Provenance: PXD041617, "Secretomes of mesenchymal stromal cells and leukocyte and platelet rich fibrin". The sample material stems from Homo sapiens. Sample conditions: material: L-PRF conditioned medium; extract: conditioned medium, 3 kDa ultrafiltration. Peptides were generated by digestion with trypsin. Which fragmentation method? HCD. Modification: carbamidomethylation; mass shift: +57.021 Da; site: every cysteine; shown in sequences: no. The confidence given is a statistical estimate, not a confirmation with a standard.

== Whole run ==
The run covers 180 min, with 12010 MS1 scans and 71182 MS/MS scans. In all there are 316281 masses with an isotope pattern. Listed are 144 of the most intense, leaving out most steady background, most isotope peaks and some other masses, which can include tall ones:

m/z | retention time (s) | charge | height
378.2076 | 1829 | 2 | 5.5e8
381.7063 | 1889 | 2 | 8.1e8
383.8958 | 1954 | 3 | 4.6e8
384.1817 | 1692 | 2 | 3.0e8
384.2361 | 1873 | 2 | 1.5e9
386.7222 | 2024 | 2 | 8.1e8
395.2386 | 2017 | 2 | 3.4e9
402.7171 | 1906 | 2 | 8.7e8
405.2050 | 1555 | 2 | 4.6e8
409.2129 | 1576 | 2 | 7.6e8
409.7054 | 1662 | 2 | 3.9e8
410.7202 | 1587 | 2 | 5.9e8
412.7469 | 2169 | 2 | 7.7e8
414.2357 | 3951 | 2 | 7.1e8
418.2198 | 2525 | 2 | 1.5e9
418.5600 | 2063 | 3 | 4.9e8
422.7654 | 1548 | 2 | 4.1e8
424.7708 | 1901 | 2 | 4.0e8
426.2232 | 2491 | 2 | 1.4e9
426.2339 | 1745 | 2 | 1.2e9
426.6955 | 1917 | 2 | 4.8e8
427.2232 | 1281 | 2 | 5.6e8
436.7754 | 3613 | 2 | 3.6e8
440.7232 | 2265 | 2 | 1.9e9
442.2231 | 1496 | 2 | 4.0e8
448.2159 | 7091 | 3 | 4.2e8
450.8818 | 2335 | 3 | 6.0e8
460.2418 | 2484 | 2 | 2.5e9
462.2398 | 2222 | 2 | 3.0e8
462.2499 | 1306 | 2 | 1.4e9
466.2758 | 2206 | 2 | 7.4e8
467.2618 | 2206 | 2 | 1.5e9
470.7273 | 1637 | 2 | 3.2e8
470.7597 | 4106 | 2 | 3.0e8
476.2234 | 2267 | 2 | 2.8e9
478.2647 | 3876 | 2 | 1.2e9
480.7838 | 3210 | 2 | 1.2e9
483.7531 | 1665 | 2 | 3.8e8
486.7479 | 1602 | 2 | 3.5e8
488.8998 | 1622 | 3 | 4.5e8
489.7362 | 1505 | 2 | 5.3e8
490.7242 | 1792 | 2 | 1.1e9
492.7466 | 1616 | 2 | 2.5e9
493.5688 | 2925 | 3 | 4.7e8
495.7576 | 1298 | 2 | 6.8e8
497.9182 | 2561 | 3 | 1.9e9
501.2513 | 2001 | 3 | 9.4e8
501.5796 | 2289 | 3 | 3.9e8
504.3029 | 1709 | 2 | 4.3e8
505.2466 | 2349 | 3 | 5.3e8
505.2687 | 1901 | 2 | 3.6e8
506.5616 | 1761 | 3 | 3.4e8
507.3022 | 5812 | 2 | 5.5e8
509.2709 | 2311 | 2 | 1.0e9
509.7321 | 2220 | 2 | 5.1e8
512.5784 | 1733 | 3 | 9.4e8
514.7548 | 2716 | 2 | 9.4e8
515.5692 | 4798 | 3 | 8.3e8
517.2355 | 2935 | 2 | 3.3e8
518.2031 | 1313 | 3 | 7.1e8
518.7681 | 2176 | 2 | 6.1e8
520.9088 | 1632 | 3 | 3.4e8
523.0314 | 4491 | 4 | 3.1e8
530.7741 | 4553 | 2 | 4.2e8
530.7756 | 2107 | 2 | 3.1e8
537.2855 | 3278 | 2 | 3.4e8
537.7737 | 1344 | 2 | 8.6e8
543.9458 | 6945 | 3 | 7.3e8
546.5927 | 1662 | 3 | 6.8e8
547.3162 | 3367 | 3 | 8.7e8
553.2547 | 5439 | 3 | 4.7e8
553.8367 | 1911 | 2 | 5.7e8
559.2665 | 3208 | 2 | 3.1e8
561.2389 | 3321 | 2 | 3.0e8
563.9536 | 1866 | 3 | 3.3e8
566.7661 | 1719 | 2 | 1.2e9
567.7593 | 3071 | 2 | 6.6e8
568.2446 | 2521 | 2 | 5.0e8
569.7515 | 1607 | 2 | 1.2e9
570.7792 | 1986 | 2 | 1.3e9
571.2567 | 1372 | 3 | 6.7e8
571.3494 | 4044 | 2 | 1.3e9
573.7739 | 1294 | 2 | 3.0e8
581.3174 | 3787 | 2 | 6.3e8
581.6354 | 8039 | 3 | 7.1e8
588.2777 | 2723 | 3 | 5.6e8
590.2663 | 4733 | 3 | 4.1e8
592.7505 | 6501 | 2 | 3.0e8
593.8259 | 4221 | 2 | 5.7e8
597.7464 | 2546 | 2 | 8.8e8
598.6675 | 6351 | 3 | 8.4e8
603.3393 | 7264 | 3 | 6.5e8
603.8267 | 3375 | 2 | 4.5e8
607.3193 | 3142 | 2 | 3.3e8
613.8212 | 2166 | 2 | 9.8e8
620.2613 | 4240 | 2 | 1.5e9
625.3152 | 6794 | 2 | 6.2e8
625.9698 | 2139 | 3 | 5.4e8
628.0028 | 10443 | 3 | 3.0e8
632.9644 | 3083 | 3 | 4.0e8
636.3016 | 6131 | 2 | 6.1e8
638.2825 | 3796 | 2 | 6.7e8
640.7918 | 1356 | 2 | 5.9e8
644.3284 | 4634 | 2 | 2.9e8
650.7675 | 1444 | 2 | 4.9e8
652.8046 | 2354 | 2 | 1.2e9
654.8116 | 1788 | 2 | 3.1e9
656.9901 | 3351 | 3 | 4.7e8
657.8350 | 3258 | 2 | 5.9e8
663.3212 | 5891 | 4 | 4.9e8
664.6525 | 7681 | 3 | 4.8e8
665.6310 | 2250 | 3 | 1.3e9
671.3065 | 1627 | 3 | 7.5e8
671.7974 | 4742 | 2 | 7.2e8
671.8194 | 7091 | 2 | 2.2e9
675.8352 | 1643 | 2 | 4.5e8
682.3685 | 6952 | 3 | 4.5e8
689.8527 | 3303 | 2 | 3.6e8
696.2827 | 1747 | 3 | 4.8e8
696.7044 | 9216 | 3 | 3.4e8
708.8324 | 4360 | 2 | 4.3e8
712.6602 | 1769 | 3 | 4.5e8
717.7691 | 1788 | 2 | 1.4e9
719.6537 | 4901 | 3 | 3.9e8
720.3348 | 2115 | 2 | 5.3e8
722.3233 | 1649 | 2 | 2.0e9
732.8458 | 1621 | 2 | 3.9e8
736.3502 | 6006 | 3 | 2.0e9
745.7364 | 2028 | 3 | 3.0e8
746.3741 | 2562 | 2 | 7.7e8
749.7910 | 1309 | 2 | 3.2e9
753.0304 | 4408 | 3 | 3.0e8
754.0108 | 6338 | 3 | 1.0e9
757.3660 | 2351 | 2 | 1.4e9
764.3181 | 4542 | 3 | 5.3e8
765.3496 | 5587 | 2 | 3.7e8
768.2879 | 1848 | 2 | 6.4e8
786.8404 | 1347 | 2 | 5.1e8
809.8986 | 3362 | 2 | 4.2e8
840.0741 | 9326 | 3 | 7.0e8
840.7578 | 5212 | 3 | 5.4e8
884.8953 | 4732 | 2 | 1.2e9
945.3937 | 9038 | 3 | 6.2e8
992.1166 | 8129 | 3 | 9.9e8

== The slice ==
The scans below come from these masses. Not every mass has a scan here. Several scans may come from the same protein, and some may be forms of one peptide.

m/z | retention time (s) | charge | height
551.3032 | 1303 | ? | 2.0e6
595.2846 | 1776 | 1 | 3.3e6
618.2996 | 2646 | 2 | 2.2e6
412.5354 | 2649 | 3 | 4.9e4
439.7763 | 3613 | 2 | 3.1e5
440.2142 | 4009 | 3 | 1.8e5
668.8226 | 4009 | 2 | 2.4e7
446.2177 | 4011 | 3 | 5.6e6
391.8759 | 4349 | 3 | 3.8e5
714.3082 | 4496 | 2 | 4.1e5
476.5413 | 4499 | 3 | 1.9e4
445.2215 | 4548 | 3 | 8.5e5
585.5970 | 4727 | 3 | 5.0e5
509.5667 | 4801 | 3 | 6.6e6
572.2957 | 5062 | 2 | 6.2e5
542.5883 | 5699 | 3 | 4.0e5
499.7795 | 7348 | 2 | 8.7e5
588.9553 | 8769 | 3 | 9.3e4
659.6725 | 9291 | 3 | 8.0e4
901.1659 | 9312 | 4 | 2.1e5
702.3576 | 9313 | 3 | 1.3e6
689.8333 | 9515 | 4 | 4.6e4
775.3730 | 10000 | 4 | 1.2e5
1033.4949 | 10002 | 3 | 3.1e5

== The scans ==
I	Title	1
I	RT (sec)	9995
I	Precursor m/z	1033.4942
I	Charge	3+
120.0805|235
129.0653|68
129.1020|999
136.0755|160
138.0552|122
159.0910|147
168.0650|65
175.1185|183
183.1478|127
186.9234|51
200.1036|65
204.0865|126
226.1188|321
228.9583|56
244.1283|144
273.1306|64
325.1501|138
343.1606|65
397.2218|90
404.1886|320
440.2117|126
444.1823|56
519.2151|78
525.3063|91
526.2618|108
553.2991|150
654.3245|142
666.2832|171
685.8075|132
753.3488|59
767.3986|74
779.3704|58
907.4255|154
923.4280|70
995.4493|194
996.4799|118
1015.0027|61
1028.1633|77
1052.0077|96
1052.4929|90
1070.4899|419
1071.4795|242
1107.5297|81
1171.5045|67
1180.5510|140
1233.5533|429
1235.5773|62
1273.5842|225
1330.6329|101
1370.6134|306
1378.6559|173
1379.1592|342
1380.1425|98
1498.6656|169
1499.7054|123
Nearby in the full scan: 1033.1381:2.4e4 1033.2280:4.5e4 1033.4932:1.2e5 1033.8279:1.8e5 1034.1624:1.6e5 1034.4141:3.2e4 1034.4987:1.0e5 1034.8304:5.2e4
Peptide candidates: {"(ac)-GDKPIWEQIGSSFIQHYYQLFDNDR": "98%"}
Source protein: Nuclear transport factor 2 (NUTF2, P61970)
Ions assigned:
175.1185	y1
404.1886	y3
519.2151	y4
666.2832	y5
779.3704	y6
907.4255	y7
1070.4899	y8
1233.5533	y9
1370.6134	y10
685.8075	y10^2
1498.6656	y11
923.4280	y14^2
995.4493	y16^2
1052.0077	y17^2
1180.5510	y19^2
1273.5842	y20^2
1378.6559	y22^2
343.1606	b3
440.2117	b4
553.2991	b5
996.4799	b8
1015.0027	b17^2
1107.5297	y18-NH3^2
325.1501	b3-H2O
525.3063	a5
244.1283	int(DK)
397.2218	int(PIW)
526.2618	int(PIWE)
654.3245	int(PIWEQ)
120.0805	Imm-F
136.0755	Imm-Y
159.0910	Imm-W
1379.1592	y22^2 isotope

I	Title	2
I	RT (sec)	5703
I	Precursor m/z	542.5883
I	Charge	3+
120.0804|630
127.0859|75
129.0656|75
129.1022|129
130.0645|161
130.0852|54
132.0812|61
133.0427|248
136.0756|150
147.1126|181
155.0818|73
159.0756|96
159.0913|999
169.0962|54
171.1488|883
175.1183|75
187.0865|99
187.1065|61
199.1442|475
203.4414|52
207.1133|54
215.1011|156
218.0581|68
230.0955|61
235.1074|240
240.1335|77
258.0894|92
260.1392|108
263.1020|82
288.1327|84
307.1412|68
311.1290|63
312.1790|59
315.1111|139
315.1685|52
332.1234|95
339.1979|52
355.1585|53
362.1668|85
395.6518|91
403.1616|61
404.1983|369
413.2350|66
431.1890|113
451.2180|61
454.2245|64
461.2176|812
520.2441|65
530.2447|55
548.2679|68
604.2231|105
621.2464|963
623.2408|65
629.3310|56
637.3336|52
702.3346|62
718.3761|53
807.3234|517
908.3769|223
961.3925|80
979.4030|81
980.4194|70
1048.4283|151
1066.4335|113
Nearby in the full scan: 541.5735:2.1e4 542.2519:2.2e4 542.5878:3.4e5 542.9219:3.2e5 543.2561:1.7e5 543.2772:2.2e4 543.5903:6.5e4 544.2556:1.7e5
Peptide candidates: {"VVVDFSATWCGPCK": "99%"}
Source protein: Thioredoxin (TXN, P10599)
Ions assigned:
147.1126	y1
307.1412	y2
404.1983	y3
461.2176	y4
621.2464	y5
311.1290	y5^2
807.3234	y6
908.3769	y7
979.4030	y8
1066.4335	y9
199.1442	b2
413.2350	b4
718.3761	b7
129.1022	y1-H2O
130.0852	y1-NH3
604.2231	y5-NH3
395.6518	y6-NH3^2
961.3925	y8-H2O
1048.4283	y9-H2O
629.3310	b6-H2O
171.1488	a2
127.0859	int(GP-CO)
155.0818	int(GP)
159.0756	int(SA)
187.1065	int(VD-CO)
207.1133	int(FS-CO)
215.1011	int(VD)
218.0581	int(CG)
230.0955	int(PC-CO)
235.1074	int(FS)
258.0894	int(PC)
260.1392	int(TW-CO)
263.1020	int(DF)
288.1327	int(TW)
315.1111	int(CGP)
120.0804	Imm-F
133.0427	Imm-C(cam)
159.0913	Imm-W

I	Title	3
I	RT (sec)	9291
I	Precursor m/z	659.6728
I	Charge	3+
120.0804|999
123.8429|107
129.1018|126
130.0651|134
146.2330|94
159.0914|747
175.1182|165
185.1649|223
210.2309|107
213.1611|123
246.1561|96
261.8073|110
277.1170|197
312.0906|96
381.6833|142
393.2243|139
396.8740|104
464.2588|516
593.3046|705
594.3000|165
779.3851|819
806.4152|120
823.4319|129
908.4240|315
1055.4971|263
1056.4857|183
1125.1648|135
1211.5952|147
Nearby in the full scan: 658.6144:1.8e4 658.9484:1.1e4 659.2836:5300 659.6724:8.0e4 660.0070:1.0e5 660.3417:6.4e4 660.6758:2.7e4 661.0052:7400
Peptide candidates: {"IVWNGPVGVFEWEAFAR": "99%"}
Source protein: Phosphoglycerate kinase 1 (PGK1, P00558)
Ions assigned:
175.1182	y1
246.1561	y2
393.2243	y3
464.2588	y4
593.3046	y5
779.3851	y6
908.4240	y7
1055.4971	y8
1211.5952	y10
213.1611	b2
823.4319	b8
381.6833	y6-NH3^2
806.4152	b8-NH3
185.1649	a2
277.1170	int(FE)
120.0804	Imm-F
159.0914	Imm-W

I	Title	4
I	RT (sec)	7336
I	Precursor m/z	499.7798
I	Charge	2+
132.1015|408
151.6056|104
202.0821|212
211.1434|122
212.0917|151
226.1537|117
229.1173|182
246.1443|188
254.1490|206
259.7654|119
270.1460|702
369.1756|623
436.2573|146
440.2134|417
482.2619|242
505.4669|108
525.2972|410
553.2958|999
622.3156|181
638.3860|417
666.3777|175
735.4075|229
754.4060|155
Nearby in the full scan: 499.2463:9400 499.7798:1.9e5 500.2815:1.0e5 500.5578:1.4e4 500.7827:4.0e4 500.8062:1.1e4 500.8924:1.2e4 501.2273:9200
Peptide candidates: {"LPGVDALSNI": "99%"}
Source protein: Phosphoglycerate kinase 1 (PGK1, P00558)
Ions assigned:
132.1015	y1
246.1443	y2
211.1434	b2
482.2619	b5
553.2958	b6
666.3777	b7
229.1173	y2-NH3
735.4075	b8-H2O
638.3860	a7
254.1490	int(PGV)
369.1756	int(PGVD)
440.2134	int(PGVDA)

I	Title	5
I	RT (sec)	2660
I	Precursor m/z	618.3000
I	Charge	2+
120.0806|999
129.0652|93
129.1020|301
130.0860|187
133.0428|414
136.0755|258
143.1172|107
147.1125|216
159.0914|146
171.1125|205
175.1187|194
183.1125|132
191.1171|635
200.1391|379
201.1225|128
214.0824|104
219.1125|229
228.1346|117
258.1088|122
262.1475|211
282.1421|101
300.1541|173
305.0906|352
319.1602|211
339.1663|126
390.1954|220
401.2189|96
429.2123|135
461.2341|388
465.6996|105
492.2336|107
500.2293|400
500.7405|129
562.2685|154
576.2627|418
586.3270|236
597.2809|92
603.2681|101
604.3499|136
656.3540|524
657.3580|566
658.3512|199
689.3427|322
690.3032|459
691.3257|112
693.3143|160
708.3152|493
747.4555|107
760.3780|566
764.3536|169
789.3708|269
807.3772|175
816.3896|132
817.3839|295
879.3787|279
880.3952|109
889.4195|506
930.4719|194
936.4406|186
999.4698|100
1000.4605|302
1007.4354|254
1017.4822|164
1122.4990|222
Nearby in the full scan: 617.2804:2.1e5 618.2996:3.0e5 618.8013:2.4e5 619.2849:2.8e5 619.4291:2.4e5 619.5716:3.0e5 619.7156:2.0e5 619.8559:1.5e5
Peptide candidates: {"AFQEALDAAGDK": "99%"}
Source protein: Thioredoxin (TXN, P10599)
Ions assigned:
147.1125	y1
319.1602	y3
390.1954	y4
461.2341	y5
576.2627	y6
689.3427	y7
760.3780	y8
889.4195	y9
1017.4822	y10
219.1125	b2
129.1020	y1-H2O
130.0860	y1-NH3
999.4698	y10-H2O
1000.4605	y10-NH3
191.1171	a2
258.1088	int(DAA)
300.1541	int(ALD)
120.0806	Imm-F

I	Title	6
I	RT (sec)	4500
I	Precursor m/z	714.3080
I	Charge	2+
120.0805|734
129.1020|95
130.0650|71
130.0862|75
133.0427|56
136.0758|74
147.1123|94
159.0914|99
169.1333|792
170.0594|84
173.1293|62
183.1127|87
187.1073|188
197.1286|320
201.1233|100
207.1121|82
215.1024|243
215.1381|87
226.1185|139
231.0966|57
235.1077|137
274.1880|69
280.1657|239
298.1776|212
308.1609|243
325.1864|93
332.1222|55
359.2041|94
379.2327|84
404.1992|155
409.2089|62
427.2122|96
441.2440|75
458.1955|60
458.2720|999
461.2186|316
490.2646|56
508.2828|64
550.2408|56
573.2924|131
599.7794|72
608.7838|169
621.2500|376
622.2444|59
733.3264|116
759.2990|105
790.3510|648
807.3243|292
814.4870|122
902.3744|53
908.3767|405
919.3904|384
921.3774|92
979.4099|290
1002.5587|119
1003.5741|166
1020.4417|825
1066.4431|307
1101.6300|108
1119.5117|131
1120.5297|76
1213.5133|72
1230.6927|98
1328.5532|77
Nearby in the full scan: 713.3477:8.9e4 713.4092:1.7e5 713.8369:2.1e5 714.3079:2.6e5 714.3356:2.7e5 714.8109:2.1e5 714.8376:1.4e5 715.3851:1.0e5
Against scan 2, this peptide measures about 198.14 Da lighter. The peaks in common include scan 2's y1, y3, y4, y5, y6, y7, y8 and y9.
Peptide candidates: {"VDFSATWCGPCK": "99%"}
Source protein: Thioredoxin (TXN, P10599)
Ions assigned:
147.1123	y1
404.1992	y3
461.2186	y4
621.2500	y5
807.3243	y6
908.3767	y7
979.4099	y8
1066.4431	y9
1213.5133	y10
1328.5532	y11
215.1024	b2
129.1020	y1-H2O
130.0862	y1-NH3
187.1073	a2
120.0805	Imm-F
133.0427	Imm-C(cam)
159.0914	Imm-W

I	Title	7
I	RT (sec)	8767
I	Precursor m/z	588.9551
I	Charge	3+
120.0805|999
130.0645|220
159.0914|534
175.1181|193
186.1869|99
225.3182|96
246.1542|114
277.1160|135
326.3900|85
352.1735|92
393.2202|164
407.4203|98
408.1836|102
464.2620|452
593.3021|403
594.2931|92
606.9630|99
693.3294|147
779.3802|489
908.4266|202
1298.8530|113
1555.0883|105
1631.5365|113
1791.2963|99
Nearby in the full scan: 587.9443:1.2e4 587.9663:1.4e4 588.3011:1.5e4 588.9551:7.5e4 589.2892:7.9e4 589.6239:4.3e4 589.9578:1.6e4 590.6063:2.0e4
Against scan 3, the neutral mass is about 212.15 Da lighter. Recurring here: scan 3's y1, y2, y3, y4, y5, y6 and y7.
Peptide candidates: {"WNGPVGVFEWEAFAR": "99%"}
Source protein: Phosphoglycerate kinase 1 (PGK1, P00558)
Ions assigned:
175.1181	y1
246.1542	y2
393.2202	y3
464.2620	y4
593.3021	y5
779.3802	y6
908.4266	y7
693.3294	b7-NH3
277.1160	int(FE)
120.0805	Imm-F
159.0914	Imm-W

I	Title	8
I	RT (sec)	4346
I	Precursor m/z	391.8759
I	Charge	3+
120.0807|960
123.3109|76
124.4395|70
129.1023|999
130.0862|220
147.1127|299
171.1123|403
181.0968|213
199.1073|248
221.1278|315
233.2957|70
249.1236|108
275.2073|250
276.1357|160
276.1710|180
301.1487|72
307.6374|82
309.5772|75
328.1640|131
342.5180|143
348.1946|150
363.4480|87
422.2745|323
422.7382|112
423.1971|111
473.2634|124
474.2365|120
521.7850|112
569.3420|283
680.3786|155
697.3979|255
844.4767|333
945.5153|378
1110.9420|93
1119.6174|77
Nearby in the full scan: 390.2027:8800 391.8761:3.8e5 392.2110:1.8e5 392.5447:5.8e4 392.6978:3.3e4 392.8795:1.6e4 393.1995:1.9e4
Peptide candidates: {"MPTFQFFKK": "99%"}
Source protein: Thioredoxin (TXN, P10599)
Ions assigned:
147.1127	y1
275.2073	y2
422.2745	y3
569.3420	y4
697.3979	y5
844.4767	y6
422.7382	y6^2
945.5153	y7
473.2634	y7^2
521.7850	y8^2
348.1946	y8^3
129.1023	y1-H2O
130.0862	y1-NH3
680.3786	y5-NH3
171.1123	int(PT-CO)
181.0968	int(PT-H2O)
199.1073	int(PT)
221.1278	int(TF-CO)
249.1236	int(TF)
276.1357	int(FQ)
276.1710	int(FK)
474.2365	int(PTFQ)
120.0807	Imm-F

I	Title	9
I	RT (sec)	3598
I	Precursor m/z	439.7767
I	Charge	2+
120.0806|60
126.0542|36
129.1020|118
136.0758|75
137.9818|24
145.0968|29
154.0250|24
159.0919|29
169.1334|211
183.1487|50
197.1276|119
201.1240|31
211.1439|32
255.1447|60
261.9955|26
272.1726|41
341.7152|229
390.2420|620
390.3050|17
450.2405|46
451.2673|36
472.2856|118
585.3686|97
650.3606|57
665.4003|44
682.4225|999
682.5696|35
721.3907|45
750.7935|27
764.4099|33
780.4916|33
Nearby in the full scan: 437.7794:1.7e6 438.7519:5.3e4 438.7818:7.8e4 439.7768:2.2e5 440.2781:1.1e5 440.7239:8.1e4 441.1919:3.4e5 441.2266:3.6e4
Peptide candidates: {"PVPSLLPR": "50%", "other": "50%"}
Source protein: Splicing factor, arginine/serine-rich 19 (SCAF1, Q9H7N4), if the peptide is right
Ions assigned:
272.1726	y2
585.3686	y5
682.4225	y6
341.7152	y6^2
197.1276	b2
255.1447	y2-NH3
665.4003	y6-NH3
169.1334	a2
183.1487	int(LP-CO)
201.1240	int(SL)
211.1439	int(LP)

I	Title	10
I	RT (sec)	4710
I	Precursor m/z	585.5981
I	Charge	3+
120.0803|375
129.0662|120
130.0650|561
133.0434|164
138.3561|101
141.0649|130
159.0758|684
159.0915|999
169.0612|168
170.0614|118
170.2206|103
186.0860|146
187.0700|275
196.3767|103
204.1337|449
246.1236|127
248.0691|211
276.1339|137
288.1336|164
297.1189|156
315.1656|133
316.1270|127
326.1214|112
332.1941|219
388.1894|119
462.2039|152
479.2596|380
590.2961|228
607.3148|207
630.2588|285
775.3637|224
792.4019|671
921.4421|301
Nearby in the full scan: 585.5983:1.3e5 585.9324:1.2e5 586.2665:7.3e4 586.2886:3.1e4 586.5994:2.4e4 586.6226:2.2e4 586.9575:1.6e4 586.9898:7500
Peptide candidates: {"DASCLTWEGQQFQGK": "99%"}
Source protein: Nuclear transport factor 2 (NUTF2, P61970)
Ions assigned:
204.1337	y2
332.1941	y3
479.2596	y4
607.3148	y5
792.4019	y7
921.4421	y8
187.0700	b2
315.1656	y3-NH3
590.2961	y5-NH3
775.3637	y7-NH3
388.1894	y7-NH3^2
169.0612	b2-H2O
630.2588	b6-H2O
159.0758	a2
186.0860	int(GQ)
248.0691	int(SC)
276.1339	int(QF)
288.1336	int(TW)
316.1270	int(WE)
462.2039	int(SCLT)
120.0803	Imm-F
133.0434	Imm-C(cam)
159.0915	Imm-W

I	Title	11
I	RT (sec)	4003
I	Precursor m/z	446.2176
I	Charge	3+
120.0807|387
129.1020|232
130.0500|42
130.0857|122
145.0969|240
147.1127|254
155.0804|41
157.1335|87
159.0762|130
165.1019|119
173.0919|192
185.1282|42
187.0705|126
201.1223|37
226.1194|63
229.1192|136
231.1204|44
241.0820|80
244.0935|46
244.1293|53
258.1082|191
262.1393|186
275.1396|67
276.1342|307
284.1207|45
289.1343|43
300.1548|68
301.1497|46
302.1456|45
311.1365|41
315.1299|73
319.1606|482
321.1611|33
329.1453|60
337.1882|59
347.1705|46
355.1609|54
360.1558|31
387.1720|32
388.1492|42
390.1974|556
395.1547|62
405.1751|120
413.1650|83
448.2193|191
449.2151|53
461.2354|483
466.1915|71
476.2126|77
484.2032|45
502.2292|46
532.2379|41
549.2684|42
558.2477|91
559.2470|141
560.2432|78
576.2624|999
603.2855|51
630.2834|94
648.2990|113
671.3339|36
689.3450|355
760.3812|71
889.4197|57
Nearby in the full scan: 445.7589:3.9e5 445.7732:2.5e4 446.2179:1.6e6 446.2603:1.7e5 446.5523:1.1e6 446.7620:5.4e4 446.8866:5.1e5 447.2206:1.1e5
Compared with scan 5, the neutral mass is about 101.05 Da heavier. Shared peaks include scan 5's y1, y3, y4, y5, y6, y7, y8 and y9.
Peptide candidates: {"TAFQEALDAAGDK": "99%"}
Source protein: Thioredoxin (TXN, P10599)
Ions assigned:
147.1127	y1
262.1393	y2
319.1606	y3
390.1974	y4
461.2354	y5
231.1204	y5^2
576.2624	y6
689.3450	y7
760.3812	y8
889.4197	y9
173.0919	b2
448.2193	b4
648.2990	b6
129.1020	y1-H2O
130.0857	y1-NH3
244.1293	y2-H2O
301.1497	y3-H2O
558.2477	y6-H2O
671.3339	y7-H2O
155.0804	b2-H2O
302.1456	b3-H2O
559.2470	b5-H2O
630.2834	b6-H2O
145.0969	a2
157.1335	int(AL-CO)
159.0762	int(DA-CO)
185.1282	int(AL)
187.0705	int(DA)
201.1223	int(LD-CO)
229.1192	int(LD)
244.0935	int(AGD)
258.1082	int(QE)
276.1342	int(FQ)
300.1548	int(ALD)
311.1365	int(QEA-H2O)
315.1299	int(DAAG)
329.1453	int(QEA)
347.1705	int(AFQ)
405.1751	int(FQE)
476.2126	int(AFQE)
120.0807	Imm-F

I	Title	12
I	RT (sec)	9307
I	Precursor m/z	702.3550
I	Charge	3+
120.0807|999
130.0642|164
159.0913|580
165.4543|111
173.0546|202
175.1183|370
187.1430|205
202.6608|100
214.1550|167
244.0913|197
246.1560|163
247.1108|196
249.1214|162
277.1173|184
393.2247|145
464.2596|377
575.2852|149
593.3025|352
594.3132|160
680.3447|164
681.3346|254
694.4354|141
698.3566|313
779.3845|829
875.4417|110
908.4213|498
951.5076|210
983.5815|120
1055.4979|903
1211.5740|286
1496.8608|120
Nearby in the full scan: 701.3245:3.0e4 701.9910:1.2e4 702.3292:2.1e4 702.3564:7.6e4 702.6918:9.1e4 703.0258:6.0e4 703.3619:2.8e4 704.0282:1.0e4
Relative to scan 3, the neutral mass is about 128.05 Da heavier. Shared peaks include that scan's y2, y3, y4, y5, y6, y7, y8 and y10.
Peptide candidates: {"QIVWNGPVGVFEWEAFAR": "90%"}
Source protein: Phosphoglycerate kinase 1 (PGK1, P00558)
Ions assigned:
175.1183	y1
246.1560	y2
393.2247	y3
464.2596	y4
593.3025	y5
779.3845	y6
908.4213	y7
1055.4979	y8
1211.5740	y10
698.3566	b6
951.5076	b9
575.2852	y5-H2O
680.3447	b6-H2O
681.3346	b6-NH3
214.1550	a2
249.1214	int(FE-CO)
277.1173	int(FE)
120.0807	Imm-F
159.0913	Imm-W

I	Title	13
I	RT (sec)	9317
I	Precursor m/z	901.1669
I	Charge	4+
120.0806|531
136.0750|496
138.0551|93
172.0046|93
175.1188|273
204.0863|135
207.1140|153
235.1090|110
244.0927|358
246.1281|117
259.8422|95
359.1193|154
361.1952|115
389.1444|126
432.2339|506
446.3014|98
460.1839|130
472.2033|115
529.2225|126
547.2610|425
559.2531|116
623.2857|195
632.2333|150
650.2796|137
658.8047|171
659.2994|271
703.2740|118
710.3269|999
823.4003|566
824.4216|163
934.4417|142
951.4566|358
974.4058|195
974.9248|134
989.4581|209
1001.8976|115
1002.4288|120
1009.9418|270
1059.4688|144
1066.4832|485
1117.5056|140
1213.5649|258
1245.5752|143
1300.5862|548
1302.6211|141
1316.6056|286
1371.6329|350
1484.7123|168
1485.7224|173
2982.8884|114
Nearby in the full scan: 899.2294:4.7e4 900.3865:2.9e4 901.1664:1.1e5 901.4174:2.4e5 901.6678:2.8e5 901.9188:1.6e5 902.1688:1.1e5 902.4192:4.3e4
Peptide candidates: {"YNLNFHEAQQACLDQDAVIASFDQLYDAWR": "99%"}
Source protein: Hyaluronan and proteoglycan link protein 1 (HAPLN1, P10915)
Ions assigned:
175.1188	y1
361.1952	y2
432.2339	y3
547.2610	y4
710.3269	y5
823.4003	y6
951.4566	y7
1066.4832	y8
1213.5649	y9
1300.5862	y10
1371.6329	y11
1484.7123	y12
989.4581	b8
1117.5056	b9
559.2531	b9^2
1245.5752	b10
623.2857	b10^2
1316.6056	b11
658.8047	b11^2
974.4058	b16^2
1009.9418	b17^2
1059.4688	b18^2
934.4417	y7-NH3
650.2796	b11-NH3^2
207.1140	int(SF-CO)
235.1090	int(SF)
244.0927	int(DQ)
359.1193	int(DQD)
460.1839	int(ACLD)
472.2033	int(LDQD)
120.0806	Imm-F
136.0750	Imm-Y
1485.7224	y12 isotope

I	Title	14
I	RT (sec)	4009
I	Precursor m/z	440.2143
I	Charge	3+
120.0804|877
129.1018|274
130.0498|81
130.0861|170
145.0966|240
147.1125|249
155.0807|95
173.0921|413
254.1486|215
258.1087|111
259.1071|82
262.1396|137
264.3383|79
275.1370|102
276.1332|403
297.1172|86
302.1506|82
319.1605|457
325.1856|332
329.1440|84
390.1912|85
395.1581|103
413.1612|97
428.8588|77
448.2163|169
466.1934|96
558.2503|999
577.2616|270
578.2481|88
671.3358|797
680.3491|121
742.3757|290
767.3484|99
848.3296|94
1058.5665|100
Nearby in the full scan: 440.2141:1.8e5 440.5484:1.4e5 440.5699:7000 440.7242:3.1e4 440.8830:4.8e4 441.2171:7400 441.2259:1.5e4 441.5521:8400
Compared with scan 11, this peptide measures about 18.01 Da lighter. Recurring here: that scan's b2, b4, y1, y2 and y3. Moved by the same mass: scan 11's y6 to 558.2503, y7 to 671.3358, y8 to 742.3757.
Peptide candidates: {"TAFQEALD(-h2o)AAGDK": "85%", "other": "15%"}
Source protein: Thioredoxin (TXN, P10599)
Ions assigned:
147.1125	y1
262.1396	y2
319.1605	y3
558.2503	y6
671.3358	y7
742.3757	y8
173.0921	b2
448.2163	b4
577.2616	b5
129.1018	y1-H2O
130.0861	y1-NH3
155.0807	b2-H2O
302.1506	b3-H2O
145.0966	a2
258.1087	int(QE)
276.1332	int(FQ)
297.1172	int(D(-h2o)AAG)
329.1440	int(QEA)
120.0804	Imm-F

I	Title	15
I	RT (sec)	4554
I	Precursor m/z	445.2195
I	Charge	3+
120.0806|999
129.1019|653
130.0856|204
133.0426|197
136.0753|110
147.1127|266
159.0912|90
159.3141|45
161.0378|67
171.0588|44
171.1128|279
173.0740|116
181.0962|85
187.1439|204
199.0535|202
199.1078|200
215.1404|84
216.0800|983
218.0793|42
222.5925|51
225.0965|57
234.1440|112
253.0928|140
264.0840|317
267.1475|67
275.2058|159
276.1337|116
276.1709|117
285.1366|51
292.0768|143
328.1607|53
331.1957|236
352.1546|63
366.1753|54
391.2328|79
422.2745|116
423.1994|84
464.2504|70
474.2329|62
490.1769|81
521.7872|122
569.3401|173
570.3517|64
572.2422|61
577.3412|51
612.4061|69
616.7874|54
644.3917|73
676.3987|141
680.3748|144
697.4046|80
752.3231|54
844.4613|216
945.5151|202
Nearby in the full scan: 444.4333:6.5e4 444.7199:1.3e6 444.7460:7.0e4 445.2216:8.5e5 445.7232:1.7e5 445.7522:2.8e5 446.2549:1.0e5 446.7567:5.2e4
Relative to scan 8, this peptide measures about 160.03 Da heavier. Shared peaks include scan 8's y1, y2, y3, y4, y5, y6, y7 and y8^2.
Peptide candidates: {"CMPTFQFFKK": "99%"}
Source protein: Thioredoxin (TXN, P10599)
Ions assigned:
147.1127	y1
275.2058	y2
422.2745	y3
569.3401	y4
697.4046	y5
844.4613	y6
945.5151	y7
521.7872	y8^2
292.0768	b2
490.1769	b4
129.1019	y1-H2O
130.0856	y1-NH3
680.3748	y5-NH3
464.2504	y7-H2O^2
133.0426	a1
264.0840	a2
171.1128	int(PT-CO)
181.0962	int(PT-H2O)
199.1078	int(PT)
276.1337	int(FQ)
276.1709	int(FK)
423.1994	int(FQF)
474.2329	int(PTFQ)
120.0806	Imm-F

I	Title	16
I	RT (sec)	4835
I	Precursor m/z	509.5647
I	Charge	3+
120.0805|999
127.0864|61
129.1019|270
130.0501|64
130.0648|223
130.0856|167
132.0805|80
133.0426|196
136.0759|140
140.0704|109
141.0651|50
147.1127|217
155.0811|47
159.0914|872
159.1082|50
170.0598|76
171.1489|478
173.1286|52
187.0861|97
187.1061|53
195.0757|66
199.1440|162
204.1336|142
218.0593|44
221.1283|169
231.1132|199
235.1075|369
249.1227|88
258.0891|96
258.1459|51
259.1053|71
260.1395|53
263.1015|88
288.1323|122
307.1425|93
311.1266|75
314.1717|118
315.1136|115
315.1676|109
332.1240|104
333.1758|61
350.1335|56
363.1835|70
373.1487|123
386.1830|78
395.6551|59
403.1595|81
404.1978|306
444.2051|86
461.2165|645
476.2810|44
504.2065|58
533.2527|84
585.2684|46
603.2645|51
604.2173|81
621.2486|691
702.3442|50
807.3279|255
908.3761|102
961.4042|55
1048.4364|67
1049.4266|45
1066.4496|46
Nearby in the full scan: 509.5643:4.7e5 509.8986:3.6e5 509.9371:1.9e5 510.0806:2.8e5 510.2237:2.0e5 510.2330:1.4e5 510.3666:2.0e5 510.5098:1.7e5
Relative to scan 2, the neutral mass is about 99.07 Da lighter. Recurring here: that scan's y1, y2, y3, y4, y5, y5^2, y6 and y7. Shifted by that mass: scan 2's b4 to 314.1717 (b3 here).
Peptide candidates: {"VVDFSATWCGPCK": "99%"}
Source protein: Thioredoxin (TXN, P10599)
Ions assigned:
147.1127	y1
307.1425	y2
404.1978	y3
461.2165	y4
231.1132	y4^2
621.2486	y5
311.1266	y5^2
807.3279	y6
908.3761	y7
199.1440	b2
314.1717	b3
129.1019	y1-H2O
130.0856	y1-NH3
386.1830	y3-H2O
604.2173	y5-NH3
395.6551	y6-NH3^2
961.4042	y8-H2O
1049.4266	y9-NH3
702.3442	b7-H2O
171.1489	a2
127.0864	int(GP-CO)
155.0811	int(GP)
218.0593	int(CG)
235.1075	int(FS)
258.0891	int(PC)
260.1395	int(TW-CO)
263.1015	int(DF)
288.1323	int(TW)
315.1136	int(CGP)
332.1240	int(DFS-H2O)
350.1335	int(DFS)
120.0805	Imm-F
133.0426	Imm-C(cam)
159.0914	Imm-W

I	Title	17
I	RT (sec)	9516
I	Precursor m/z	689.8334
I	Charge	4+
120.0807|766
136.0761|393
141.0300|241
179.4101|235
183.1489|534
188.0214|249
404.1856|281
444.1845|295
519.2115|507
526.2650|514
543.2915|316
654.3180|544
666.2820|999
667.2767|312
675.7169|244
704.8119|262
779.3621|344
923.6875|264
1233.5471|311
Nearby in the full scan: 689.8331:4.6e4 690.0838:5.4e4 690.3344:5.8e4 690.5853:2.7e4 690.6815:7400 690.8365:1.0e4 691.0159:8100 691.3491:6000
Compared with scan 1, this peptide measures about 342.16 Da lighter. Shared peaks include that scan's y3, y4, y5, y6 and y9. Moved by the same mass: that scan's b8 to 654.3180 (b5 here).
Peptide candidates: {"PIWEQIGSSFIQHYYQLFDNDR": "90%"}
Source protein: Nuclear transport factor 2 (NUTF2, P61970)
Ions assigned:
404.1856	y3
519.2115	y4
666.2820	y5
779.3621	y6
1233.5471	y9
526.2650	b4
654.3180	b5
183.1489	a2
444.1845	int(WEQ)
120.0807	Imm-F
136.0761	Imm-Y

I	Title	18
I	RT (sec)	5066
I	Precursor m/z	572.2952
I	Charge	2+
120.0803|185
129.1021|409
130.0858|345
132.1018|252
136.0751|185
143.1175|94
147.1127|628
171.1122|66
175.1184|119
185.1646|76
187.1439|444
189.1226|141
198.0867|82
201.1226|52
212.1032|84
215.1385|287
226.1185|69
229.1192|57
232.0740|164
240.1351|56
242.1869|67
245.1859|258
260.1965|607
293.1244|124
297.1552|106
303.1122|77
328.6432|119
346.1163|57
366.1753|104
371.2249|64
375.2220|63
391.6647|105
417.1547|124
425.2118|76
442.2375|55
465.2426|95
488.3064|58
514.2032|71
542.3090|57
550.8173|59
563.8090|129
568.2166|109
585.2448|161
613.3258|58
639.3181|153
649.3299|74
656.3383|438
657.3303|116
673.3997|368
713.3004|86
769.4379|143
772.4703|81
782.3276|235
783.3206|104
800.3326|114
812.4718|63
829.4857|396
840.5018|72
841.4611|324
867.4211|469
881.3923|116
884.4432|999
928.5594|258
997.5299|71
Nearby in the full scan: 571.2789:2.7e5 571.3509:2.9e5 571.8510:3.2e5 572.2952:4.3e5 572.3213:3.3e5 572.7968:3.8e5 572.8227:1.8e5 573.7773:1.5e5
Peptide candidates: {"ACANPAAGSVIL": "99%"}
Source protein: Phosphoglycerate kinase 1 (PGK1, P00558)
Ions assigned:
132.1018	y1
245.1859	y2
488.3064	y5
232.0740	b2
303.1122	b3
417.1547	b4
514.2032	b5
585.2448	b6
713.3004	b8
800.3326	b9
568.2166	b6-NH3
782.3276	b9-H2O
881.3923	b10-H2O
240.1351	int(PAA)
297.1552	int(PAAG)
346.1163	int(CAN)

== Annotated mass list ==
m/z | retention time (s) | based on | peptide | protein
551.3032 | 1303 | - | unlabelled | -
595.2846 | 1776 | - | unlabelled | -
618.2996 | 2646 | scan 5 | AFQEALDAAGDK | TXN
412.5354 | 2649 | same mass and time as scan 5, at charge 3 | AFQEALDAAGDK | TXN
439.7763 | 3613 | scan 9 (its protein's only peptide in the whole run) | PVPSLLPR (only a guess) | SCAF1, if the peptide is right (rests on one peptide)
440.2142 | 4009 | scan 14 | TAFQEALD(-h2o)AAGDK | TXN
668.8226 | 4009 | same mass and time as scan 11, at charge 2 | TAFQEALDAAGDK | TXN
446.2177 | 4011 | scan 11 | TAFQEALDAAGDK | TXN
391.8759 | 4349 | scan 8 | MPTFQFFKK | TXN
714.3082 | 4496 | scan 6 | VDFSATWCGPCK | TXN
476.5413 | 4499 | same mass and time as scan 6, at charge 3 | VDFSATWCGPCK | TXN
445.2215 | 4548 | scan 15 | CMPTFQFFKK | TXN
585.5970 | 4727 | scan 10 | DASCLTWEGQQFQGK | NUTF2
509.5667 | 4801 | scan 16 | VVDFSATWCGPCK | TXN
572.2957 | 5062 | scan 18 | ACANPAAGSVIL | PGK1
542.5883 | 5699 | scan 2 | VVVDFSATWCGPCK | TXN
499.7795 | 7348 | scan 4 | LPGVDALSNI | PGK1
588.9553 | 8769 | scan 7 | WNGPVGVFEWEAFAR | PGK1
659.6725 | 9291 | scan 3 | IVWNGPVGVFEWEAFAR | PGK1
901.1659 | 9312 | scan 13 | YNLNFHEAQQACLDQDAVIASFDQLYDAWR | HAPLN1
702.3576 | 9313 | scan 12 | QIVWNGPVGVFEWEAFAR | PGK1
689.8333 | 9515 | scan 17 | PIWEQIGSSFIQHYYQLFDNDR | NUTF2
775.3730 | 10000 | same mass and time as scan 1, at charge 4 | (ac)-GDKPIWEQIGSSFIQHYYQLFDNDR | NUTF2
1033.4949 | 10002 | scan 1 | (ac)-GDKPIWEQIGSSFIQHYYQLFDNDR | NUTF2

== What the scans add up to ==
- Scans 1, 10 and 17: 3 peptides of Nuclear transport factor 2 (NUTF2, P61970). These scans cover residues 2-26 and 35-49 of its 127 residues.
- Scans 2, 5, 6, 8, 11, 14, 15 and 16: 7 peptides of Thioredoxin (TXN, P10599). These scans cover residues 9-21, 23-36 and 73-82 of its 105 residues.
- Scans 3, 4, 7, 12 and 18: 5 peptides of Phosphoglycerate kinase 1 (PGK1, P00558). These scans cover residues 107-118, 333-350 and 408-417 of its 417 residues.